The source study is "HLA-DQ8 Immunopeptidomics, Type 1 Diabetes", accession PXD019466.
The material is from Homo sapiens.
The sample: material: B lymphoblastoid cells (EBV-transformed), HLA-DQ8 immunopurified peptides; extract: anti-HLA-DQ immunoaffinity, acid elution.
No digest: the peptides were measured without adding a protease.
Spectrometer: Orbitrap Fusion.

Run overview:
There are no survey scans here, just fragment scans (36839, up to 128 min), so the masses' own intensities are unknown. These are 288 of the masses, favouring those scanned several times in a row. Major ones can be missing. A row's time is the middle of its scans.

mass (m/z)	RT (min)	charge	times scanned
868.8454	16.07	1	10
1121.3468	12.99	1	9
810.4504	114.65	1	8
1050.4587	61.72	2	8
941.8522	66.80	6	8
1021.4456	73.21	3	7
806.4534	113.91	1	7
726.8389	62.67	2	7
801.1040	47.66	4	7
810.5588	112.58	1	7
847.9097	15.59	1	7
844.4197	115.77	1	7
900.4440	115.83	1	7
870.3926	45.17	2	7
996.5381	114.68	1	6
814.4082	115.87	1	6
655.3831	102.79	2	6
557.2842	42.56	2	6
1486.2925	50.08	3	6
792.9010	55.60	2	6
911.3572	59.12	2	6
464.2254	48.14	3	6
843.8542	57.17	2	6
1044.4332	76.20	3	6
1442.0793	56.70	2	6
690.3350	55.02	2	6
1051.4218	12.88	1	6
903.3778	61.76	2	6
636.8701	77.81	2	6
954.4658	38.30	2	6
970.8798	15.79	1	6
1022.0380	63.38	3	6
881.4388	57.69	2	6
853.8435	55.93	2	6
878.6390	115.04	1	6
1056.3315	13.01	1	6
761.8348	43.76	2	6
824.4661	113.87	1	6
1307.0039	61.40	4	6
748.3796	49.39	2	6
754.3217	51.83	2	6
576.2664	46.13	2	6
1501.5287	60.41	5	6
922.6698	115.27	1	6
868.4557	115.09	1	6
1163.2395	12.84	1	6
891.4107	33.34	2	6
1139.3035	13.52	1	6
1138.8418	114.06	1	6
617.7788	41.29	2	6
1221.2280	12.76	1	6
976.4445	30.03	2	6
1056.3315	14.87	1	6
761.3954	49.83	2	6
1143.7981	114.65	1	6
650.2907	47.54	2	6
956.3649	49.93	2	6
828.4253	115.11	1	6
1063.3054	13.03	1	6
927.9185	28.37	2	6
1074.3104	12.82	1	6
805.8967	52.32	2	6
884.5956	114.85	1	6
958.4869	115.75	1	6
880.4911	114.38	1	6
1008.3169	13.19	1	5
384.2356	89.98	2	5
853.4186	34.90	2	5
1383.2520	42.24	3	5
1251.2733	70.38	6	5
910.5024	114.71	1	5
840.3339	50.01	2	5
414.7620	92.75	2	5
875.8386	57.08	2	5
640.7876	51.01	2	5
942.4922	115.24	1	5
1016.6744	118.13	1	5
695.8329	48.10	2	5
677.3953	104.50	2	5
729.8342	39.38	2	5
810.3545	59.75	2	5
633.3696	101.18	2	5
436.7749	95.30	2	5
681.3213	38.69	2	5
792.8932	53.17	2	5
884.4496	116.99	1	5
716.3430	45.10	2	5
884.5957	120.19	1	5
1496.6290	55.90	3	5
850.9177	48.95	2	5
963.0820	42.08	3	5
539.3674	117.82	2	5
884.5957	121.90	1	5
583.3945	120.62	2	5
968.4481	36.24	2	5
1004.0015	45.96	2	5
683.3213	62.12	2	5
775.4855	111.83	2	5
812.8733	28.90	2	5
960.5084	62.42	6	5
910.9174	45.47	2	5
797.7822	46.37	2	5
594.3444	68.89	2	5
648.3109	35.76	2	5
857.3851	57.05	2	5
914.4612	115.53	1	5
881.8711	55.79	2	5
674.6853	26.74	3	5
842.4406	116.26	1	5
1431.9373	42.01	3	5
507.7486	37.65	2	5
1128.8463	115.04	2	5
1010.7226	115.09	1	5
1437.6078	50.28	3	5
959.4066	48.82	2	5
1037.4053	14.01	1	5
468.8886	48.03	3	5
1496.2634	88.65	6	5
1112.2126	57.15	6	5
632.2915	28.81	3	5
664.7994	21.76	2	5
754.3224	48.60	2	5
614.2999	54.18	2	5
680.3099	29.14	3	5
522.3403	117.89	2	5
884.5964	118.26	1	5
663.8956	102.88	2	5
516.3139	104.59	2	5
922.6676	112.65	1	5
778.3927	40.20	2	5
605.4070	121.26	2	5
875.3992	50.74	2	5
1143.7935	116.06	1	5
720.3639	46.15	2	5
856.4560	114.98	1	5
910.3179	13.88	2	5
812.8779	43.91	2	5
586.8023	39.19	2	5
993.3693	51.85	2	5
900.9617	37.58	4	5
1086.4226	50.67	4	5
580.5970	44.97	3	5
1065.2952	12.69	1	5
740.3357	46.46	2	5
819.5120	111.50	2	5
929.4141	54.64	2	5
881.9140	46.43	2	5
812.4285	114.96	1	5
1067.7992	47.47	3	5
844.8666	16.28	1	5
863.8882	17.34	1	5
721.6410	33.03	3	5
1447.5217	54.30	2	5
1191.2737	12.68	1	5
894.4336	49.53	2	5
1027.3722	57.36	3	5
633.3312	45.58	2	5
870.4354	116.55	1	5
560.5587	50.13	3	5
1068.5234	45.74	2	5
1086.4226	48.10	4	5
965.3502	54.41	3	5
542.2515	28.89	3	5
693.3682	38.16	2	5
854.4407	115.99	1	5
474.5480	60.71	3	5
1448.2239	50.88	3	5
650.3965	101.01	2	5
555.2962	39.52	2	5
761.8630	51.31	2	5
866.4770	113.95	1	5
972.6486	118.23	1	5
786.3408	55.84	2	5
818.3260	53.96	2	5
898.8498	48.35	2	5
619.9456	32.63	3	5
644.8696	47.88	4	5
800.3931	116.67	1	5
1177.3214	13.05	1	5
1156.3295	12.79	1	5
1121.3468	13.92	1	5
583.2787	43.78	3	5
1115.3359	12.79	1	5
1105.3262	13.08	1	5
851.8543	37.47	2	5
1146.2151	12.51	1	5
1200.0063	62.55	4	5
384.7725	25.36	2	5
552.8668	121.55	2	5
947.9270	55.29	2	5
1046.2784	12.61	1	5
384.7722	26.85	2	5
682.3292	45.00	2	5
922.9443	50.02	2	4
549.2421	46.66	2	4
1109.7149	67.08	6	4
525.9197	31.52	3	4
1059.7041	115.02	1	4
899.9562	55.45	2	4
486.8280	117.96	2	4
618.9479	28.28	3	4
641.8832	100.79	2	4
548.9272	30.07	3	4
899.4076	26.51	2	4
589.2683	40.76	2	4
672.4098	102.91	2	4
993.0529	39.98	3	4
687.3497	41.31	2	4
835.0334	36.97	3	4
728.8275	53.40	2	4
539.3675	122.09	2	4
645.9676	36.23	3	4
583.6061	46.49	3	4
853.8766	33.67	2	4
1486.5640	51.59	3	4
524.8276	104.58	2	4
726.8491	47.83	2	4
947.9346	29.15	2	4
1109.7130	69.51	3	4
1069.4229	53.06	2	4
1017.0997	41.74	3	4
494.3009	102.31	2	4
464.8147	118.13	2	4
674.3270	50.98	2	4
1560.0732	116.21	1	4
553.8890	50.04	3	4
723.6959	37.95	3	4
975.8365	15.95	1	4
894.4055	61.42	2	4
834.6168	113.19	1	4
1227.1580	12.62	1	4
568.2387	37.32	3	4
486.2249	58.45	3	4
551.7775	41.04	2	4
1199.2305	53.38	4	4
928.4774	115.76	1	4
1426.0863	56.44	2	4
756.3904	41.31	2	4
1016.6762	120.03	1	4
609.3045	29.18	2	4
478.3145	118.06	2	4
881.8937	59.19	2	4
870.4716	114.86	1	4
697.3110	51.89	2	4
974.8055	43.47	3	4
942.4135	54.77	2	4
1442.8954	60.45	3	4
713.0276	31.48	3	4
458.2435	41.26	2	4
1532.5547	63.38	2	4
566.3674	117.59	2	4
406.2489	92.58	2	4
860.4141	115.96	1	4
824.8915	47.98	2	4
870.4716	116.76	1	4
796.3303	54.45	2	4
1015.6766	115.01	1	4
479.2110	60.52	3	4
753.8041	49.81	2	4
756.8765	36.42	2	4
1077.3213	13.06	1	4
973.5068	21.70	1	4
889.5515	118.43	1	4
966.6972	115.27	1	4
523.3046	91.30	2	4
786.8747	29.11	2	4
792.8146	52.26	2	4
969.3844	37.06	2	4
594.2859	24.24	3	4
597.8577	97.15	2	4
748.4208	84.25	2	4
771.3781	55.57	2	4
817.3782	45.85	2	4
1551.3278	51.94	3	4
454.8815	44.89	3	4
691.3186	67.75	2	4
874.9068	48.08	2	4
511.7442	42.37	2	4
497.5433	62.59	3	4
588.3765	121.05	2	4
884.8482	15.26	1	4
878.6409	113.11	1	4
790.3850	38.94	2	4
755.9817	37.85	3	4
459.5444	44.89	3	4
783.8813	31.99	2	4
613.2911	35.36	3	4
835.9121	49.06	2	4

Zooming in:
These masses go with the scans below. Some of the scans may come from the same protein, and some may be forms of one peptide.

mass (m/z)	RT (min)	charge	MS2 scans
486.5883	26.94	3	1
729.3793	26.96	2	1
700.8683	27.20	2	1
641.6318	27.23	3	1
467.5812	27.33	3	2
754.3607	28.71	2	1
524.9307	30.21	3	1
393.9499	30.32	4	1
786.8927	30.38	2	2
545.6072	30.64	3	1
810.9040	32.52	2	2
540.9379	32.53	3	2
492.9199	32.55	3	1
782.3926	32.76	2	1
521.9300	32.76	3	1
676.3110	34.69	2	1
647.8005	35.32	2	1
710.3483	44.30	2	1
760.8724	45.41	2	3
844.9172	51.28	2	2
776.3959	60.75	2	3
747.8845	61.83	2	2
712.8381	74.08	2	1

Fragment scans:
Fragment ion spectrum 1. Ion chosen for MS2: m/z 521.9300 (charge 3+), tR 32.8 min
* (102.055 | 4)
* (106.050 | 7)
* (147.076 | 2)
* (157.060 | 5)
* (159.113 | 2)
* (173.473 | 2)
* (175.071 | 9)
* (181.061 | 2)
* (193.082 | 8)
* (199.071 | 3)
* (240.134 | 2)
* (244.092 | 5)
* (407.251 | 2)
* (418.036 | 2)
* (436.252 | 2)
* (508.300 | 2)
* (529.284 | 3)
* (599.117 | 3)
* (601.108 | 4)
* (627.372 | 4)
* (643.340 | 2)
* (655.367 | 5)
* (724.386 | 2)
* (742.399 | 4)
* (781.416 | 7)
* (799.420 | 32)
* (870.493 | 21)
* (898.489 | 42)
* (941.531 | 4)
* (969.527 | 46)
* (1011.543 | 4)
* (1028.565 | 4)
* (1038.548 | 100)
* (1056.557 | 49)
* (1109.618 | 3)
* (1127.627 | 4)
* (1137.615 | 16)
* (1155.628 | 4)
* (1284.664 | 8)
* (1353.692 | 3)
Proposed peptide: LRHTFSGVASVESSS
Certainty: 99%
Fragment assignments: 102.055 imm E, 106.050 y1, 175.071 y2-H2O, 193.082 y2, 407.251 b3, 508.300 b4, 627.372 a5, 655.367 b5, 724.386 b6-H2O, 742.399 b6, 781.416 b7-H2O, 799.420 b7, 870.493 a8, 898.489 b8, 941.531 a9, 969.527 b9, 1028.565 a10, 1038.548 b10-H2O, 1056.557 b10, 1127.627 a11, 1137.615 b11-H2O, 1155.628 b11, 1284.664 b12, 1353.692 b13-H2O

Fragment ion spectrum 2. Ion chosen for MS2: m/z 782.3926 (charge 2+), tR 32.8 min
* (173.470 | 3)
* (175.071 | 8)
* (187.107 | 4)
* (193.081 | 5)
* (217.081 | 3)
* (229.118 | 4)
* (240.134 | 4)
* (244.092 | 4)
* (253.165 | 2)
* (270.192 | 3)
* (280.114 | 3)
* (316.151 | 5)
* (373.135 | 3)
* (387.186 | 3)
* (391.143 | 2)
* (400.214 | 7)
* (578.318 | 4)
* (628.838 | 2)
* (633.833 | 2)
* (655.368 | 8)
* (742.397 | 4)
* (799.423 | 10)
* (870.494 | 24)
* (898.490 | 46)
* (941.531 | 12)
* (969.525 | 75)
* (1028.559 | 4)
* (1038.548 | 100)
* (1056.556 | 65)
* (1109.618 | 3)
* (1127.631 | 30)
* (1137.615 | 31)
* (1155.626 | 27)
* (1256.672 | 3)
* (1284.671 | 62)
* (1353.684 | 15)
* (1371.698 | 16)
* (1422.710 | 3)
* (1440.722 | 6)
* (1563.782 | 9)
The same neutral mass as scan 1, in a different charge state and at about the same time. The peaks in common include that scan's b6, b7, b8, b9, b10, b11, b12 and y2.
Proposed peptide: LRHTFSGVASVESSS
Certainty: 99%
Fragment assignments: 175.071 y2-H2O, 187.107 int(SV), 193.081 y2, 217.081 int(ES), 229.118 int(VE), 253.165 b2-NH3, 270.192 b2, 280.114 y3, 316.151 int(SVE), 387.186 int(ASVE), 391.143 y4-H2O, 400.214 b7++, 578.318 b11++, 633.833 b12-H2O++, 655.368 b5, 742.397 b6, 799.423 b7, 870.494 a8, 898.490 b8, 941.531 a9, 969.525 b9, 1028.559 a10, 1038.548 b10-H2O, 1056.556 b10, 1127.631 a11, 1137.615 b11-H2O, 1155.626 b11, 1256.672 a12, 1284.671 b12, 1353.684 b13-H2O, 1371.698 b13, 1440.722 b14-H2O, 1563.782 parent

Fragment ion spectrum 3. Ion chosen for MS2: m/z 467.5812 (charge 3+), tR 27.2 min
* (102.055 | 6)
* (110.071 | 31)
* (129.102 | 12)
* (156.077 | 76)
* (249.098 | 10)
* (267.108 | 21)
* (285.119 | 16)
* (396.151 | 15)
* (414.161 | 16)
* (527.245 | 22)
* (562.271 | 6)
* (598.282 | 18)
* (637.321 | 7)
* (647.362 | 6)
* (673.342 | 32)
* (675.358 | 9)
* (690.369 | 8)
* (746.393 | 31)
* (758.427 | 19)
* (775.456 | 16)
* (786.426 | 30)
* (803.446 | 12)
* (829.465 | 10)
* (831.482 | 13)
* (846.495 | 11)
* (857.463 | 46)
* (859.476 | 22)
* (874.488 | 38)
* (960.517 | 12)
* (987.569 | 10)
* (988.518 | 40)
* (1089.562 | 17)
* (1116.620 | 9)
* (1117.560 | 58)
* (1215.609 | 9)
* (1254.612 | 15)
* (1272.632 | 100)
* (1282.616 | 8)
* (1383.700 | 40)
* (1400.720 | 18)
Proposed peptide: KGARYNLAIEEH
Certainty: 99%
Fragment assignments: 102.055 imm E, 110.071 imm H, 156.077 y1, 267.108 y2-H2O, 285.119 y2, 396.151 y3-H2O, 414.161 y3, 527.245 y4, 598.282 y5, 673.342 b6-NH3, 690.369 b6, 775.456 a7, 786.426 b7-NH3, 803.446 b7, 846.495 a8, 857.463 b8-NH3, 874.488 b8, 987.569 b9, 1116.620 b10, 1215.609 y10, 1254.612 y11-H2O, 1272.632 y11, 1400.720 parent

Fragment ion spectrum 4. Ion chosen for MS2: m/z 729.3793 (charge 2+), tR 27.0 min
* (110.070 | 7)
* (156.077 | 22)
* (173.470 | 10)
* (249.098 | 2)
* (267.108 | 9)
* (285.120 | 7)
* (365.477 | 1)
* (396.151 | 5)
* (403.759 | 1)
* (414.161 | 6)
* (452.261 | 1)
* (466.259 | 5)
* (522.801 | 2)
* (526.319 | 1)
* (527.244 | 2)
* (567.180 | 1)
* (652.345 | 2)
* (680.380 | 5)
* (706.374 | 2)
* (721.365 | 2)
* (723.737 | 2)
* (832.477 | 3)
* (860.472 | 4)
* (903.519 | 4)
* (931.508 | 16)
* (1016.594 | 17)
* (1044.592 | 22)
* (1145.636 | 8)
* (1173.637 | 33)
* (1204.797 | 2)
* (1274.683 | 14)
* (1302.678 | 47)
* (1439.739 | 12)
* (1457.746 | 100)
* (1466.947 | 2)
Relative to scan 3, the neutral mass is about 57.02 Da heavier. Recurring here: that scan's y1, y2, y3 and y4. Moved by the same mass: that scan's b7 to 860.472 (b8 here), b8 to 931.508 (b9 here), b9 to 1044.592 (b10 here), b10 to 1173.637 (b11 here).
Proposed peptide: GKGARYNLAIEEH
Certainty: 90%
Fragment assignments: 110.070 imm H, 156.077 y1, 267.108 y2-H2O, 285.120 y2, 396.151 y3-H2O, 414.161 y3, 466.259 b9++, 522.801 b10++, 527.244 y4, 832.477 a8, 860.472 b8, 903.519 a9, 931.508 b9, 1016.594 a10, 1044.592 b10, 1145.636 a11, 1173.637 b11, 1274.683 a12, 1302.678 b12, 1457.746 parent

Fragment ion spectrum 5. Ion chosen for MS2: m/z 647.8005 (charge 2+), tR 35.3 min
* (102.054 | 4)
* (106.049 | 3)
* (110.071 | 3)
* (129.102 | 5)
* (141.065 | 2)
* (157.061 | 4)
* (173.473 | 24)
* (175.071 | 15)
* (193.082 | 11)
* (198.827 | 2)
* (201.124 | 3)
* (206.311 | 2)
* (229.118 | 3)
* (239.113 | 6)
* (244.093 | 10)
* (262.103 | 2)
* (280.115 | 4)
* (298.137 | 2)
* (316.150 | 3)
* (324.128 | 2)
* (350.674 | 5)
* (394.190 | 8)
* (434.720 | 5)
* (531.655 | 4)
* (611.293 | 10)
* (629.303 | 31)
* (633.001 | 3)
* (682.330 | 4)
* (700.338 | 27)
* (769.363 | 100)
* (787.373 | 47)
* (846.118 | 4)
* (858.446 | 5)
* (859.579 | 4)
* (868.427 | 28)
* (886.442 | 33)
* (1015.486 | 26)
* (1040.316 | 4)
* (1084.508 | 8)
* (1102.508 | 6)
Against scan 1, the neutral mass is about 269.18 Da lighter. Recurring here: that scan's y1 and y2. Moved by the same mass: that scan's b4 to 239.113 (b2 here), b8 to 629.303 (b6 here), b9 to 700.338 (b7 here), b10 to 787.373 (b8 here), b11 to 886.442 (b9 here).
Proposed peptide: HTFSGVASVESSS
Certainty: 99%
Fragment assignments: 102.054 imm E, 106.049 y1, 110.071 imm H, 175.071 y2-H2O, 193.082 y2, 201.124 int(VE-CO), 229.118 int(VE), 239.113 b2, 262.103 y3-H2O, 280.115 y3, 298.137 int(SVE-H2O), 316.150 int(SVE), 350.674 b7++, 394.190 b8++, 434.720 b9-H2O++, 611.293 b6-H2O, 629.303 b6, 682.330 b7-H2O, 700.338 b7, 769.363 b8-H2O, 787.373 b8, 858.446 a9, 868.427 b9-H2O, 886.442 b9, 1015.486 b10, 1084.508 b11-H2O, 1102.508 b11

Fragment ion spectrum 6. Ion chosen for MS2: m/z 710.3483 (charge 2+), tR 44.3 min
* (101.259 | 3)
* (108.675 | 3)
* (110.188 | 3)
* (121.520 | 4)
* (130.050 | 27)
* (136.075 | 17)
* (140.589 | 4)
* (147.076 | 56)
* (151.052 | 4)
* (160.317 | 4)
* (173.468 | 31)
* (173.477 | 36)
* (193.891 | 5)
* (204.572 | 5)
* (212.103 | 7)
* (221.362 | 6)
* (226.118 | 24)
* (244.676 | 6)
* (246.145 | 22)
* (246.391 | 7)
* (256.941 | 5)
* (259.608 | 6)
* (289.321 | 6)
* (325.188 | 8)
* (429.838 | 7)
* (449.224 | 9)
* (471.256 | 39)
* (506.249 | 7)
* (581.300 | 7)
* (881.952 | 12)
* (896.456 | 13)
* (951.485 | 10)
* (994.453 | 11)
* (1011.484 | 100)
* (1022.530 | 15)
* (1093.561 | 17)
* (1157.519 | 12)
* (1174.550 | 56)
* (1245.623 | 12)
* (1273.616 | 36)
Proposed peptide: NPDAASRAIDYVQ
Certainty: 99%
Fragment assignments: 130.050 y1-NH3, 136.075 imm Y, 147.076 y1, 212.103 b2, 246.145 y2, 506.249 b10++, 896.456 b9, 951.485 y8, 994.453 b10-NH3, 1011.484 b10, 1022.530 y9, 1093.561 y10, 1157.519 b11-NH3, 1174.550 b11, 1245.623 a12, 1273.616 b12

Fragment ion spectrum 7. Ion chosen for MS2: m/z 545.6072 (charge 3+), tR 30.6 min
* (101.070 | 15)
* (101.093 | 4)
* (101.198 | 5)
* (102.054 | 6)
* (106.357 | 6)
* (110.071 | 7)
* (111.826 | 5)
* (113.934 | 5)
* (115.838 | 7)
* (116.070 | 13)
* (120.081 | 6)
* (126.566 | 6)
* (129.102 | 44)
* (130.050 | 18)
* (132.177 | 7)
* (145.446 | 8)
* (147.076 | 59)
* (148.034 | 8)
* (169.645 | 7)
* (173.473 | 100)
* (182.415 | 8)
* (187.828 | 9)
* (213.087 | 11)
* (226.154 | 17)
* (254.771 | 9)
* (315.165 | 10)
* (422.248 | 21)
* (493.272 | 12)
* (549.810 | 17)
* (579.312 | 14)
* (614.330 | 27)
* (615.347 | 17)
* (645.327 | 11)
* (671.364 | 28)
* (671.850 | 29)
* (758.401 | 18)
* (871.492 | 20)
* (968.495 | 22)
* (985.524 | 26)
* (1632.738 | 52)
Proposed peptide: LDKKDASINIENM[Oxidation]Q
Certainty: 99%
Fragment assignments: 101.070 imm Q, 102.054 imm E, 130.050 y1-NH3, 147.076 y1, 315.165 int(KDA), 493.272 b9++, 549.810 b10++, 614.330 b11++, 671.364 b6, 758.401 b7, 871.492 b8, 968.495 b9-NH3, 985.524 b9

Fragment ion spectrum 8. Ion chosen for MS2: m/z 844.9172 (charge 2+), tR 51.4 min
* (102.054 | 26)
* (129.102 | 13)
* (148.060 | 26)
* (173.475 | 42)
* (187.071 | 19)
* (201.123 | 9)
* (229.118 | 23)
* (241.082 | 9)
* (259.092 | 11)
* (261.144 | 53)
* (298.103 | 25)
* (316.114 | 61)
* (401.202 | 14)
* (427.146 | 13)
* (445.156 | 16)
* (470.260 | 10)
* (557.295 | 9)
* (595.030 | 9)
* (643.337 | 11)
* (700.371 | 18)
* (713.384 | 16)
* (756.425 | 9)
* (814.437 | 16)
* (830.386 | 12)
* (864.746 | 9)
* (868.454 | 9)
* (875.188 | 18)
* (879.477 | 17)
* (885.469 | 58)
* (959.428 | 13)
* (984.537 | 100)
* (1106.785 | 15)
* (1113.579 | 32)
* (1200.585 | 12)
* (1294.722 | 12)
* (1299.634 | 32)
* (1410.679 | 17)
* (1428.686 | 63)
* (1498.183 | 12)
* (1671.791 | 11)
Proposed peptide: IDIQKDTAVEGEEIE
Certainty: 99%
Fragment assignments: 102.054 imm E, 148.060 y1, 187.071 int(EG), 201.123 a2, 229.118 b2, 241.082 int(EE-H2O), 259.092 int(EE), 261.144 y2, 298.103 int(EGE-H2O), 316.114 int(EGE), 401.202 int(TAVE), 445.156 int(EGEE), 470.260 b4, 557.295 b10++, 713.384 b6, 814.437 b7, 885.469 b8, 984.537 b9, 1113.579 b10, 1299.634 b12, 1410.679 b13-H2O, 1428.686 b13

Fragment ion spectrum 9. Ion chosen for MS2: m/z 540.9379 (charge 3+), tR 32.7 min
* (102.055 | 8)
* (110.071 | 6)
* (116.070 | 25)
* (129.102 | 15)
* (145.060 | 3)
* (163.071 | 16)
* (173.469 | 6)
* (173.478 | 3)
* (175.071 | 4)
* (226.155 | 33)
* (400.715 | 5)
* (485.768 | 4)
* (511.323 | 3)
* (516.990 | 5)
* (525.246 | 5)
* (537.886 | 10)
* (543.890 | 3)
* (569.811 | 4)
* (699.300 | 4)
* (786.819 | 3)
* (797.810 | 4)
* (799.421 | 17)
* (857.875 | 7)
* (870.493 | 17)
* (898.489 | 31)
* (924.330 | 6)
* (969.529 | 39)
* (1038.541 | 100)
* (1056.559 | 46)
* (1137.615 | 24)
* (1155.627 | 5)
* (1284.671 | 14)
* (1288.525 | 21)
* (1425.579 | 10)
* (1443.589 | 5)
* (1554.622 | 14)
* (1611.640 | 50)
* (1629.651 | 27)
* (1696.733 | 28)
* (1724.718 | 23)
Relative to scan 2, the neutral mass is about 57.02 Da heavier. Recurring here: scan 2's b7, b8, b9, b10, b11 and b12.
Proposed peptide: LRHTFSGVASVESSSG
Certainty: 90%
Fragment assignments: 102.055 imm E, 110.071 imm H, 145.060 y2-H2O, 163.071 y2, 175.071 int(SS), 799.421 b7, 870.493 a8, 898.489 b8, 969.529 b9, 1038.541 b10-H2O, 1056.559 b10, 1137.615 b11-H2O, 1155.627 b11, 1284.671 b12

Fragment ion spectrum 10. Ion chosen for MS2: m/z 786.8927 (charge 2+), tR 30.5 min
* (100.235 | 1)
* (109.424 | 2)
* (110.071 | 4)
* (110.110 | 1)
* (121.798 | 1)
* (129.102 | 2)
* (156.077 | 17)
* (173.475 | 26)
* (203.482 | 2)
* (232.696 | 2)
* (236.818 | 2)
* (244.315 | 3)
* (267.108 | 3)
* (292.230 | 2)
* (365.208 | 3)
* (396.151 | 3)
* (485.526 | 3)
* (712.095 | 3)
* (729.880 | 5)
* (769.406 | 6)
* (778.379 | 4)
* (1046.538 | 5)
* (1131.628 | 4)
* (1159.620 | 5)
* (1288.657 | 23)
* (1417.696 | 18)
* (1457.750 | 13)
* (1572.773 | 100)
Against scan 4, this peptide measures about 115.03 Da heavier. Shared peaks include scan 4's y1. Shifted by that mass: that scan's b9 to 1046.538 (b10 here), b10 to 1159.620 (b11 here), b11 to 1288.657 (b12 here), b12 to 1417.696 (b13 here).
Proposed peptide: DGKGARYNLAIEEH
Certainty: 90%
Fragment assignments: 110.071 imm H, 156.077 y1, 267.108 y2-H2O, 396.151 y3-H2O, 778.379 parent-NH3++, 1046.538 b10, 1131.628 a11, 1159.620 b11, 1288.657 b12, 1417.696 b13, 1457.750 y13, 1572.773 parent

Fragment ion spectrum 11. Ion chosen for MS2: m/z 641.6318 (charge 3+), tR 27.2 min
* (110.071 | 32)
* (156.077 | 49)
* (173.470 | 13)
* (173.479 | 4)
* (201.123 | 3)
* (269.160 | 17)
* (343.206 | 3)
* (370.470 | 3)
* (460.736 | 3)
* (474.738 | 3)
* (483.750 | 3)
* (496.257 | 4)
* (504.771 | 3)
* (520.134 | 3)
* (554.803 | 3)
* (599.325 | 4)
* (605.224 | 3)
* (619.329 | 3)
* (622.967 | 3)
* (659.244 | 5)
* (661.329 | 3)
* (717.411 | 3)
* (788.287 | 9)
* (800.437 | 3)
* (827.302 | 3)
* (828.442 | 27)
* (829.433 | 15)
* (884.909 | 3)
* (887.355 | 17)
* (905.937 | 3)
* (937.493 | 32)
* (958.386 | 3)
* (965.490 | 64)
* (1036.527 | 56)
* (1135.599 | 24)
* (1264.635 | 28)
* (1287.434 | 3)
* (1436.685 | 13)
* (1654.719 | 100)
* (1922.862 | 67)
Proposed peptide: SVRQQTQHAVEGDCDIH
Certainty: 99%
Fragment assignments: 110.071 imm H, 156.077 y1, 269.160 y2, 343.206 b3, 474.738 b8-NH3++, 599.325 b5, 659.244 y6, 661.329 b12++, 788.287 y7, 887.355 y8, 937.493 a8, 958.386 y9, 965.490 b8, 1036.527 b9, 1135.599 b10, 1264.635 b11, 1436.685 b13, 1654.719 b15, 1922.862 parent

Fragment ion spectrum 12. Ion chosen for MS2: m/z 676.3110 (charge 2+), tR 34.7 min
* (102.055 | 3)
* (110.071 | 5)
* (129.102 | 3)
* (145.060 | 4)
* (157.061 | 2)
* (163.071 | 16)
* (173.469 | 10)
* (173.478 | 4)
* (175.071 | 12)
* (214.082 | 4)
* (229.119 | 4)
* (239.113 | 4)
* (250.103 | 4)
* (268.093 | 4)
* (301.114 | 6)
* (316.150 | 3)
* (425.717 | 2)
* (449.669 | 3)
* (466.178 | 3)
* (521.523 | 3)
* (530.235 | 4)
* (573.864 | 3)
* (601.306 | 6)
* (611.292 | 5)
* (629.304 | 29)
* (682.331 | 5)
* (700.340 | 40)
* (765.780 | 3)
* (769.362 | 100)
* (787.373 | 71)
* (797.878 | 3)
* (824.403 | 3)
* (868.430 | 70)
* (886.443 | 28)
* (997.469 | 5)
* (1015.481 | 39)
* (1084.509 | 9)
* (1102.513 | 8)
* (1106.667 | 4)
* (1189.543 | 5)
Against scan 5, the neutral mass is about 57.02 Da heavier. Shared peaks include that scan's b2, b6, b7, b8, b9, b10 and b11. Moved by the same mass: that scan's y1 to 163.071 (y2 here), y2 to 250.103 (y3 here).
Proposed peptide: HTFSGVASVESSSG
Certainty: 99%
Fragment assignments: 102.055 imm E, 110.071 imm H, 145.060 y2-H2O, 157.061 int(SS-H2O), 163.071 y2, 175.071 int(SS), 229.119 int(VE), 239.113 b2, 250.103 y3, 316.150 int(SVE), 466.178 y5, 530.235 b5, 601.306 a6, 611.292 b6-H2O, 629.304 b6, 682.331 b7-H2O, 700.340 b7, 769.362 b8-H2O, 787.373 b8, 868.430 b9-H2O, 886.443 b9, 997.469 b10-H2O, 1015.481 b10, 1084.509 b11-H2O, 1102.513 b11, 1189.543 b12

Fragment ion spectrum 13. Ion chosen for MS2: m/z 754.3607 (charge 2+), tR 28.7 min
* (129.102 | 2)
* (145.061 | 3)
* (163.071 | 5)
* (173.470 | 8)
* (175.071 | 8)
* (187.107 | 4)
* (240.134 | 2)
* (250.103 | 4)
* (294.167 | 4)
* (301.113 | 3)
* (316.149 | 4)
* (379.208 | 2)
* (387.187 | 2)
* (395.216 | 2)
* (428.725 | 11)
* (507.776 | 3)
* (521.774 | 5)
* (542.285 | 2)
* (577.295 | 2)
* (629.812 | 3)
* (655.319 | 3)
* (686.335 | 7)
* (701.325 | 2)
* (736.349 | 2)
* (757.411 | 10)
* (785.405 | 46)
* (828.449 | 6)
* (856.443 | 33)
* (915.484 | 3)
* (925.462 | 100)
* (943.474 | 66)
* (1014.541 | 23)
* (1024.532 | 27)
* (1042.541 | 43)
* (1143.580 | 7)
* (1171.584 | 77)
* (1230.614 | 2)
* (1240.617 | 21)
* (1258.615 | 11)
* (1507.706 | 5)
Against scan 9, the neutral mass is about 113.09 Da lighter. Shared peaks include that scan's y2. Shifted by that mass: that scan's b7 to 686.335 (b6 here), b8 to 785.405 (b7 here), b9 to 856.443 (b8 here), b10 to 943.474 (b9 here), b11 to 1042.541 (b10 here).
Proposed peptide: RHTFSGVASVESSSG
Certainty: 99%
Fragment assignments: 145.061 y2-H2O, 163.071 y2, 175.071 int(SS), 187.107 int(SV), 250.103 y3, 294.167 b2, 316.149 int(SVE), 387.187 int(ASVE), 395.216 b3, 428.725 b8++, 521.774 b10++, 542.285 b4, 577.295 b11-H2O++, 629.812 b12++, 686.335 b6, 757.411 a7, 785.405 b7, 828.449 a8, 856.443 b8, 915.484 a9, 925.462 b9-H2O, 943.474 b9, 1014.541 a10, 1024.532 b10-H2O, 1042.541 b10, 1171.584 b11, 1230.614 a12, 1240.617 b12-H2O, 1258.615 b12, 1507.706 parent

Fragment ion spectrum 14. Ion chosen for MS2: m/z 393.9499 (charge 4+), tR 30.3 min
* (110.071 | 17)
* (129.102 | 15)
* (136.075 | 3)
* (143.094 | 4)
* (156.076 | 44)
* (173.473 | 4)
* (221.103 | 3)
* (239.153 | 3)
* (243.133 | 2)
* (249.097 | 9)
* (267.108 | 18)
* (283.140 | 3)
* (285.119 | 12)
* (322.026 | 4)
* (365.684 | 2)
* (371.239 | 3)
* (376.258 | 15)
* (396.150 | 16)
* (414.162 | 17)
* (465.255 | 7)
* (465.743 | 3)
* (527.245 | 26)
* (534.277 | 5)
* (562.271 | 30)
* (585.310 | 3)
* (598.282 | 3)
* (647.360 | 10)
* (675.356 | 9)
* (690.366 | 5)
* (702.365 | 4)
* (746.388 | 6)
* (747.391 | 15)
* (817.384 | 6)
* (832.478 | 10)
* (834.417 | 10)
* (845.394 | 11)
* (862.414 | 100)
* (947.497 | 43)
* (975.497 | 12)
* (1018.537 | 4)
Against scan 4, the neutral mass is about 115.03 Da heavier. Shared peaks include scan 4's y1, y2, y3 and y4. Moved by the same mass: scan 4's b8 to 975.497 (b9 here).
Proposed peptide: DGKGARYNLAIEEH
Certainty: 99%
Fragment assignments: 110.071 imm H, 136.075 imm Y, 156.076 y1, 243.133 int(IE), 267.108 y2-H2O, 283.140 b3-H2O, 285.119 y2, 365.684 b7-H2O++, 396.150 y3-H2O, 414.162 y3, 527.245 y4, 585.310 b6, 598.282 y5, 834.417 a8, 845.394 b8-NH3, 862.414 b8, 947.497 a9, 975.497 b9

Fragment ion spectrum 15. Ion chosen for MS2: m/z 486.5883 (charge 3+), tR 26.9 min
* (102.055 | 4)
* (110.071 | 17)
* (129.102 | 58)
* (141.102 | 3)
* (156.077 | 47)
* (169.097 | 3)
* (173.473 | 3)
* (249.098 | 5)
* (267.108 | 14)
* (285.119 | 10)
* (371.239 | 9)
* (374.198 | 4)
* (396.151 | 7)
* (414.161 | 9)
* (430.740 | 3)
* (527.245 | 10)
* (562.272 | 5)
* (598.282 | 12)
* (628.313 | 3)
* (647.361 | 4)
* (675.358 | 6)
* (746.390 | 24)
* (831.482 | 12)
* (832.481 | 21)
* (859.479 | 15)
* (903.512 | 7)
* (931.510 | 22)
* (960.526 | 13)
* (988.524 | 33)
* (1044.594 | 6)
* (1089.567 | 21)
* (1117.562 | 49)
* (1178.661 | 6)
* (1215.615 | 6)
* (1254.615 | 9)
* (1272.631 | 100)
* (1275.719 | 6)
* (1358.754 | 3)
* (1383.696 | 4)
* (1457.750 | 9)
The same neutral mass as scan 4, in a different charge state and at about the same time. The peaks in common include scan 4's b9, b10, y1, y2, y3 and y4.
Proposed peptide: GKGARYNLAIEEH
Certainty: 99%
Fragment assignments: 102.055 imm E, 110.071 imm H, 156.077 y1, 169.097 b2-NH3, 267.108 y2-H2O, 285.119 y2, 374.198 b7++, 396.151 y3-H2O, 414.161 y3, 430.740 b8++, 527.245 y4, 598.282 y5, 903.512 a9, 931.510 b9, 1044.594 b10, 1215.615 y10, 1254.615 y11-H2O, 1272.631 y11, 1383.696 y12-NH3, 1457.750 parent

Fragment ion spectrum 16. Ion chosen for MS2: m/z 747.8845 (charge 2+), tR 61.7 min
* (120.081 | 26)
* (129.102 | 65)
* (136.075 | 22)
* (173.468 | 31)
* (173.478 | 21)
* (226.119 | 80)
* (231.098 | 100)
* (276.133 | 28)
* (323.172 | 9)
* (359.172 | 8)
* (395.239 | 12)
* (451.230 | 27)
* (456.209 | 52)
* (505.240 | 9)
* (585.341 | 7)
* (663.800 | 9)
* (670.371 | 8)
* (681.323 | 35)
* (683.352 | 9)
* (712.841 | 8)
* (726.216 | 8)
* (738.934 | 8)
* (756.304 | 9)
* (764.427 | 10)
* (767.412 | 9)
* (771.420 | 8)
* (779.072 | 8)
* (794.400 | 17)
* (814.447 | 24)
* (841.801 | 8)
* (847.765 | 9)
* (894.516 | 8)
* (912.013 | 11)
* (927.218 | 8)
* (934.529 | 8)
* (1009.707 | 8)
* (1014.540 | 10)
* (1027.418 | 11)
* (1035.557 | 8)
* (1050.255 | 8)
Proposed peptide: FQTQPVIPQPQPD
Certainty: 99%
Fragment assignments: 120.081 imm F, 226.119 int(QP), 231.098 y2, 276.133 b2, 323.172 int(PQP), 359.172 b3-H2O, 451.230 int(PQPQ), 456.209 y4, 505.240 b4, 681.323 y6, 683.352 b6-H2O, 794.400 y7, 814.447 b7

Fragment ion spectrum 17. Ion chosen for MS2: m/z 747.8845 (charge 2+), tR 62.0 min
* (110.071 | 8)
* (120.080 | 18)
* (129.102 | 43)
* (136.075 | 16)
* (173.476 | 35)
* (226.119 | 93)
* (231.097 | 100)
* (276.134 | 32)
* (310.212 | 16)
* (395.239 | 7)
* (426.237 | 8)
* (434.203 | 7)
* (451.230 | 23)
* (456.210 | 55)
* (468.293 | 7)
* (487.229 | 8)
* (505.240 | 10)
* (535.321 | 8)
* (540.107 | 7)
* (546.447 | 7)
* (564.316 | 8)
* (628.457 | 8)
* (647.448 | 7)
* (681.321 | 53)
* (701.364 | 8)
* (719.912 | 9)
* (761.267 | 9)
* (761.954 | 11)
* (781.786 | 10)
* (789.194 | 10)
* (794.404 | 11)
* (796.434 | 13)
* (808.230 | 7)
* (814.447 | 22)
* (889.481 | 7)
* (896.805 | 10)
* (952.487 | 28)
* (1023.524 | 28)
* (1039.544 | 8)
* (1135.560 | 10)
Same precursor as scan 16 and at about the same time. The peaks in common include that scan's b2, b4, b7, y2, y4, y6 and y7.
Proposed peptide: FQTQPVIPQPQPD
Certainty: 99%
Fragment assignments: 120.080 imm F, 226.119 int(QP), 231.097 y2, 276.134 b2, 310.212 int(PVI), 426.237 int(TQPV), 451.230 int(PQPQ), 456.210 y4, 487.229 b4-H2O, 505.240 b4, 535.321 int(PVIPQ), 681.321 y6, 701.364 b6, 794.404 y7, 796.434 b7-H2O, 814.447 b7, 1039.544 b9

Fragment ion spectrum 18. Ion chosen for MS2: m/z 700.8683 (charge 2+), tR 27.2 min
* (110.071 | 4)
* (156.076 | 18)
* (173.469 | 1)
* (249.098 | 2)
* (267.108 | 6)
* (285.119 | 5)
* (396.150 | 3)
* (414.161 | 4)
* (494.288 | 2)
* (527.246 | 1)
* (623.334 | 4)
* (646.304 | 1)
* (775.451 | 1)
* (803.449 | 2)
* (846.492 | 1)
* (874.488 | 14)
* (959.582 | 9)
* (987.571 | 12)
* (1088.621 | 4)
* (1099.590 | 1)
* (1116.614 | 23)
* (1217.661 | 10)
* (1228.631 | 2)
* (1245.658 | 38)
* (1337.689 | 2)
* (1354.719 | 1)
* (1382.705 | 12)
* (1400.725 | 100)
The same neutral mass as scan 3, at another charge and at about the same time. Recurring here: that scan's b7, b8, b9, b10, y1, y2, y3 and y4.
Proposed peptide: KGARYNLAIEEH
Certainty: 90%
Fragment assignments: 110.071 imm H, 156.076 y1, 267.108 y2-H2O, 285.119 y2, 396.150 y3-H2O, 414.161 y3, 494.288 b9++, 527.246 y4, 623.334 b11++, 775.451 a7, 803.449 b7, 846.492 a8, 874.488 b8, 959.582 a9, 987.571 b9, 1088.621 a10, 1099.590 b10-NH3, 1116.614 b10, 1217.661 a11, 1228.631 b11-NH3, 1245.658 b11, 1400.725 parent

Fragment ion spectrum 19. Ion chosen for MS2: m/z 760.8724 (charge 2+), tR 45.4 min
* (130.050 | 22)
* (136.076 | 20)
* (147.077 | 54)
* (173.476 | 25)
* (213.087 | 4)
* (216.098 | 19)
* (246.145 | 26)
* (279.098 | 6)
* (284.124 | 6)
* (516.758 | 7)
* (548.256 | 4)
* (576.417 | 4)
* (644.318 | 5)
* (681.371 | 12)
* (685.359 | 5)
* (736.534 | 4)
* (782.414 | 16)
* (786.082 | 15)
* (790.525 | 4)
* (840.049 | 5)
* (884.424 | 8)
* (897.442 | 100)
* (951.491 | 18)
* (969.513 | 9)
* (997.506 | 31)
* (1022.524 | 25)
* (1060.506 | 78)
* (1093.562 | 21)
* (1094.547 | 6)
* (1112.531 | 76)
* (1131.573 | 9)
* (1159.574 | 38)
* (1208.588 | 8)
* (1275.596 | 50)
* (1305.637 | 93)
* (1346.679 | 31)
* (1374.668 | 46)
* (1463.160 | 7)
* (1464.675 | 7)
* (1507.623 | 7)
Against scan 6, this peptide measures about 101.05 Da heavier. The peaks in common include that scan's y1, y2, y8, y9 and y10. Moved by the same mass: scan 6's b9 to 997.506 (b10 here), b10 to 1112.531 (b11 here), b11 to 1275.596 (b12 here), b12 to 1374.668 (b13 here).
Proposed peptide: TNPDAASRAIDYVQ
Certainty: 99%
Fragment assignments: 130.050 y1-NH3, 136.076 imm Y, 147.077 y1, 213.087 int(PD), 216.098 b2, 246.145 y2, 279.098 int(DY), 284.124 int(PDA), 548.256 b11-NH3++, 644.318 y12-H2O++, 884.424 b9, 951.491 y8, 969.513 a10, 997.506 b10, 1022.524 y9, 1093.562 y10, 1112.531 b11, 1208.588 y11, 1275.596 b12, 1305.637 y12, 1346.679 a13, 1374.668 b13

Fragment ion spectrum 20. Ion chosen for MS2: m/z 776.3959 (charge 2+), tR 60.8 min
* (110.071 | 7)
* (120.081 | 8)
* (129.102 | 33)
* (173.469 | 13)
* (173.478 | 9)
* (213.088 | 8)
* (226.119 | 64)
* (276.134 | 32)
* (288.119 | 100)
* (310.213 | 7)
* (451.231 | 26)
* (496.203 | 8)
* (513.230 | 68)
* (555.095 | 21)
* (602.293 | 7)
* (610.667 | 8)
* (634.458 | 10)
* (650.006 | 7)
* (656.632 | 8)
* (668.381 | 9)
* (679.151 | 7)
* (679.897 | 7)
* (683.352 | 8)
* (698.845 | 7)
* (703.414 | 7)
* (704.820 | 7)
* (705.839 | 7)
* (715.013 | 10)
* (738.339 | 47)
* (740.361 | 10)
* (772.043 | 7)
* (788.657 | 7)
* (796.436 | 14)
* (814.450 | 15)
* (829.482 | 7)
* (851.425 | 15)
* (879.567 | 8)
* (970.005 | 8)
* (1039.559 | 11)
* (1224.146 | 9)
Against scan 16, this peptide measures about 57.02 Da heavier. Shared peaks include scan 16's b2 and b7. Shifted by that mass: that scan's y2 to 288.119 (y3 here), y4 to 513.230 (y5 here), y6 to 738.339 (y7 here), y7 to 851.425 (y8 here).
Proposed peptide: FQTQPVIPQPQPDG
Certainty: 90%
Fragment assignments: 120.081 imm F, 213.088 int(PD), 226.119 int(QP), 276.134 b2, 288.119 y3, 310.213 int(PVI), 451.231 int(PQPQ), 496.203 y5-NH3, 513.230 y5, 602.293 b5, 683.352 b6-H2O, 738.339 y7, 796.436 b7-H2O, 814.450 b7, 851.425 y8, 1039.559 b9

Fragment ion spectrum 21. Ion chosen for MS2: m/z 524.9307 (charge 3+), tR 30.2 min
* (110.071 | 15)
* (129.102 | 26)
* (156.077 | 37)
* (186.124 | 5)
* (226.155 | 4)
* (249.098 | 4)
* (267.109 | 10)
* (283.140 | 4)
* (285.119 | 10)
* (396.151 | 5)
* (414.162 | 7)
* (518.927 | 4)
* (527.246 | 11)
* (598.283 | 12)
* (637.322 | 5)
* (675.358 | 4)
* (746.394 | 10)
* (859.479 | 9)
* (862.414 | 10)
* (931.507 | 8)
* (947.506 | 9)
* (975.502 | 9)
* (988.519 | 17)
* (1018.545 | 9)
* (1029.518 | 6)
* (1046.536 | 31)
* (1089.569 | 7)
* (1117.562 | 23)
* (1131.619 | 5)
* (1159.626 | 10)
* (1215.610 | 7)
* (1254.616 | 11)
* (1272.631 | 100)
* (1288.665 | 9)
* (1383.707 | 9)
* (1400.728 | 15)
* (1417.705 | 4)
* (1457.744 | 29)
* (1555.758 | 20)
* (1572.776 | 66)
Same neutral mass as scan 14, in a different charge state and at about the same time. Recurring here: that scan's b8, b9, y1, y2, y3, y4 and y5.
Proposed peptide: DGKGARYNLAIEEH
Certainty: 99%
Fragment assignments: 110.071 imm H, 156.077 y1, 186.124 int(GK), 267.109 y2-H2O, 283.140 b3-H2O, 285.119 y2, 396.151 y3-H2O, 414.162 y3, 518.927 parent-H2O+++, 527.246 y4, 598.283 y5, 862.414 b8, 947.506 a9, 975.502 b9, 1018.545 a10, 1029.518 b10-NH3, 1046.536 b10, 1131.619 a11, 1159.626 b11, 1215.610 y10, 1254.616 y11-H2O, 1272.631 y11, 1288.665 b12, 1383.707 y12-NH3, 1400.728 y12, 1417.705 b13, 1457.744 y13, 1572.776 parent

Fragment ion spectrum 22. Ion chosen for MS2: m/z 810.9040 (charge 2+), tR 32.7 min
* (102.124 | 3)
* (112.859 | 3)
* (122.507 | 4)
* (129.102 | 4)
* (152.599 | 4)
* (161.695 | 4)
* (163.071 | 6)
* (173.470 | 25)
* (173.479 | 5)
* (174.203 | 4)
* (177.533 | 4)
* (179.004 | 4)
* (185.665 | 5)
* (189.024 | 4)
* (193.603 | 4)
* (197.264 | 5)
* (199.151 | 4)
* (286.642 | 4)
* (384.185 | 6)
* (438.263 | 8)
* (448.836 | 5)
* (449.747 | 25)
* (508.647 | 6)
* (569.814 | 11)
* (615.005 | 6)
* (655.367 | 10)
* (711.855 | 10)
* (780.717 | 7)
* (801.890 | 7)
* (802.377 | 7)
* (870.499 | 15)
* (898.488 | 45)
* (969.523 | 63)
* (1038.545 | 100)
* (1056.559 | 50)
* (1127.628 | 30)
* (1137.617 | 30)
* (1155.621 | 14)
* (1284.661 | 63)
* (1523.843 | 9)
The same neutral mass as scan 9, at another charge and at about the same time. Recurring here: scan 9's b8, b9, b10, b11, b12 and y2.
Proposed peptide: LRHTFSGVASVESSSG
Certainty: 90%
Fragment assignments: 163.071 y2, 449.747 b8++, 655.367 b5, 801.890 parent-H2O++, 802.377 parent-NH3++, 870.499 a8, 898.488 b8, 969.523 b9, 1038.545 b10-H2O, 1056.559 b10, 1127.628 a11, 1137.617 b11-H2O, 1155.621 b11, 1284.661 b12

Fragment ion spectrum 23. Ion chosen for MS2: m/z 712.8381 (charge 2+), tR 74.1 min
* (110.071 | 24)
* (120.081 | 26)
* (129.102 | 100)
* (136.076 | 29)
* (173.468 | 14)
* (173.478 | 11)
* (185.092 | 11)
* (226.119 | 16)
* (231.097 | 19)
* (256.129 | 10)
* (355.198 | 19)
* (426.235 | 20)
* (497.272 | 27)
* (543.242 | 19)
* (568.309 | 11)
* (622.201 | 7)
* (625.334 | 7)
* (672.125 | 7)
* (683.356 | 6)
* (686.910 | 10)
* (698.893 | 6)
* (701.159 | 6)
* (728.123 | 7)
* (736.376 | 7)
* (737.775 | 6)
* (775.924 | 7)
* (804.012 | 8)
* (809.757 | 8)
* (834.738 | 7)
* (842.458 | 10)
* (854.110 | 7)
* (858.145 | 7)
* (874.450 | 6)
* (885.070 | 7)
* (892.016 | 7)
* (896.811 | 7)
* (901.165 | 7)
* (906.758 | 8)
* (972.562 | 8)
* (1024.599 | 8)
Proposed peptide: [Acetyl]-AAAVAAAGAGEPQSPD
Certainty: 99%
Fragment assignments: 185.092 b2, 231.097 y2, 256.129 b3, 355.198 b4, 426.235 b5, 497.272 b6, 543.242 y5, 568.309 b7, 625.334 b8

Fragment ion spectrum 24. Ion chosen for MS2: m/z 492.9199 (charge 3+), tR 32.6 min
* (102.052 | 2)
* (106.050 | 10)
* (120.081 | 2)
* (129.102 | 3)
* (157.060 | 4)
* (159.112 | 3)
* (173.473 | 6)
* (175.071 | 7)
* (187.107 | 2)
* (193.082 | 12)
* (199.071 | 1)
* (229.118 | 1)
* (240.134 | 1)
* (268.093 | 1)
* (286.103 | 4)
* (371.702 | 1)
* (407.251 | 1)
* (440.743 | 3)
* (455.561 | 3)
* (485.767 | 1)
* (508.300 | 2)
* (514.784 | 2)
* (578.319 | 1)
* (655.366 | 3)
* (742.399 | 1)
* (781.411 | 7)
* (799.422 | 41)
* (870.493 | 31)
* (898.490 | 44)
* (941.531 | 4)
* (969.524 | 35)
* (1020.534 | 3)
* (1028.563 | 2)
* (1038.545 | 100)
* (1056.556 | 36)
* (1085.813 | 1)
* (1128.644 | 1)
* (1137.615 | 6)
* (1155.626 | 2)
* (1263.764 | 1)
Relative to scan 1, the neutral mass is about 87.03 Da lighter. Shared peaks include scan 1's b6, b7, b8, b9, b10, b11, y1 and y2.
Proposed peptide: LRHTFSGVASVESS
Certainty: 99%
Fragment assignments: 106.050 y1, 120.081 imm F, 159.112 int(SV-CO), 175.071 y2-H2O, 187.107 int(SV), 193.082 y2, 229.118 int(VE), 371.702 b6++, 407.251 b3, 440.743 b8-H2O++, 508.300 b4, 578.319 b11++, 655.366 b5, 742.399 b6, 781.411 b7-H2O, 799.422 b7, 870.493 a8, 898.490 b8, 941.531 a9, 969.524 b9, 1028.563 a10, 1038.545 b10-H2O, 1056.556 b10, 1137.615 b11-H2O, 1155.626 b11

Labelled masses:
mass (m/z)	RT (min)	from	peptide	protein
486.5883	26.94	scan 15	GKGARYNLAIEEH	CTSZ
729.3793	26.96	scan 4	GKGARYNLAIEEH	CTSZ
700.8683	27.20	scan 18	KGARYNLAIEEH	CTSZ
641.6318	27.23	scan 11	SVRQQTQHAVEGDCDIH	AHSG of Bos taurus, a contaminant
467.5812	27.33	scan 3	KGARYNLAIEEH	CTSZ
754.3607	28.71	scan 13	RHTFSGVASVESSSG	AHSG of Bos taurus, a contaminant
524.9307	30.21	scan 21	DGKGARYNLAIEEH	CTSZ
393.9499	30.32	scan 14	DGKGARYNLAIEEH	CTSZ
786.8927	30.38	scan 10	DGKGARYNLAIEEH	CTSZ
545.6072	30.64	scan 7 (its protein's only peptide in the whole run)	LDKKDASINIENM[Oxidation]Q	MPZL1 (rests on one peptide)
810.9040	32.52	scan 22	LRHTFSGVASVESSSG	AHSG of Bos taurus, a contaminant
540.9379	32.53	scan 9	LRHTFSGVASVESSSG	AHSG of Bos taurus, a contaminant
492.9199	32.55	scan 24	LRHTFSGVASVESS	AHSG of Bos taurus, a contaminant
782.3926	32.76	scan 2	LRHTFSGVASVESSS	AHSG of Bos taurus, a contaminant
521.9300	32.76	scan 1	LRHTFSGVASVESSS	AHSG of Bos taurus, a contaminant
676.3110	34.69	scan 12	HTFSGVASVESSSG	AHSG of Bos taurus, a contaminant
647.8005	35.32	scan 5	HTFSGVASVESSS	AHSG of Bos taurus, a contaminant
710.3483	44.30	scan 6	NPDAASRAIDYVQ	TSPAN3
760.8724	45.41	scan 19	TNPDAASRAIDYVQ	TSPAN3
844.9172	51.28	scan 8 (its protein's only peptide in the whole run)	IDIQKDTAVEGEEIE	CADM1 (rests on one peptide)
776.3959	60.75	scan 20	FQTQPVIPQPQPDG	AHSG of Bos taurus, a contaminant
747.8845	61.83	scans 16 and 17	FQTQPVIPQPQPD	AHSG of Bos taurus, a contaminant
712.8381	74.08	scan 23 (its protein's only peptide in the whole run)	[Acetyl]-AAAVAAAGAGEPQSPD	TOMM22 (rests on one peptide)

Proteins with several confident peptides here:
- Scans 1, 2, 5, 9, 11, 12, 13, 16, 17, 20, 22 and 24: 9 peptides of Alpha-2-HS-glycoprotein (AHSG, P12763, Bos taurus), a common contaminant. These scans cover residues 101-117, 251-264 and 311-326 of its 359 residues.
- Scans 3, 4, 10, 14, 15, 18 and 21: 3 peptides of Cathepsin Z (CTSZ, Q9UBR2). These scans cover residues 282-295 of its 303 residues.
- Scans 6 and 19: 2 peptides of Tetraspanin-3 (TSPAN3, O60637). These scans cover residues 129-142 of its 253 residues.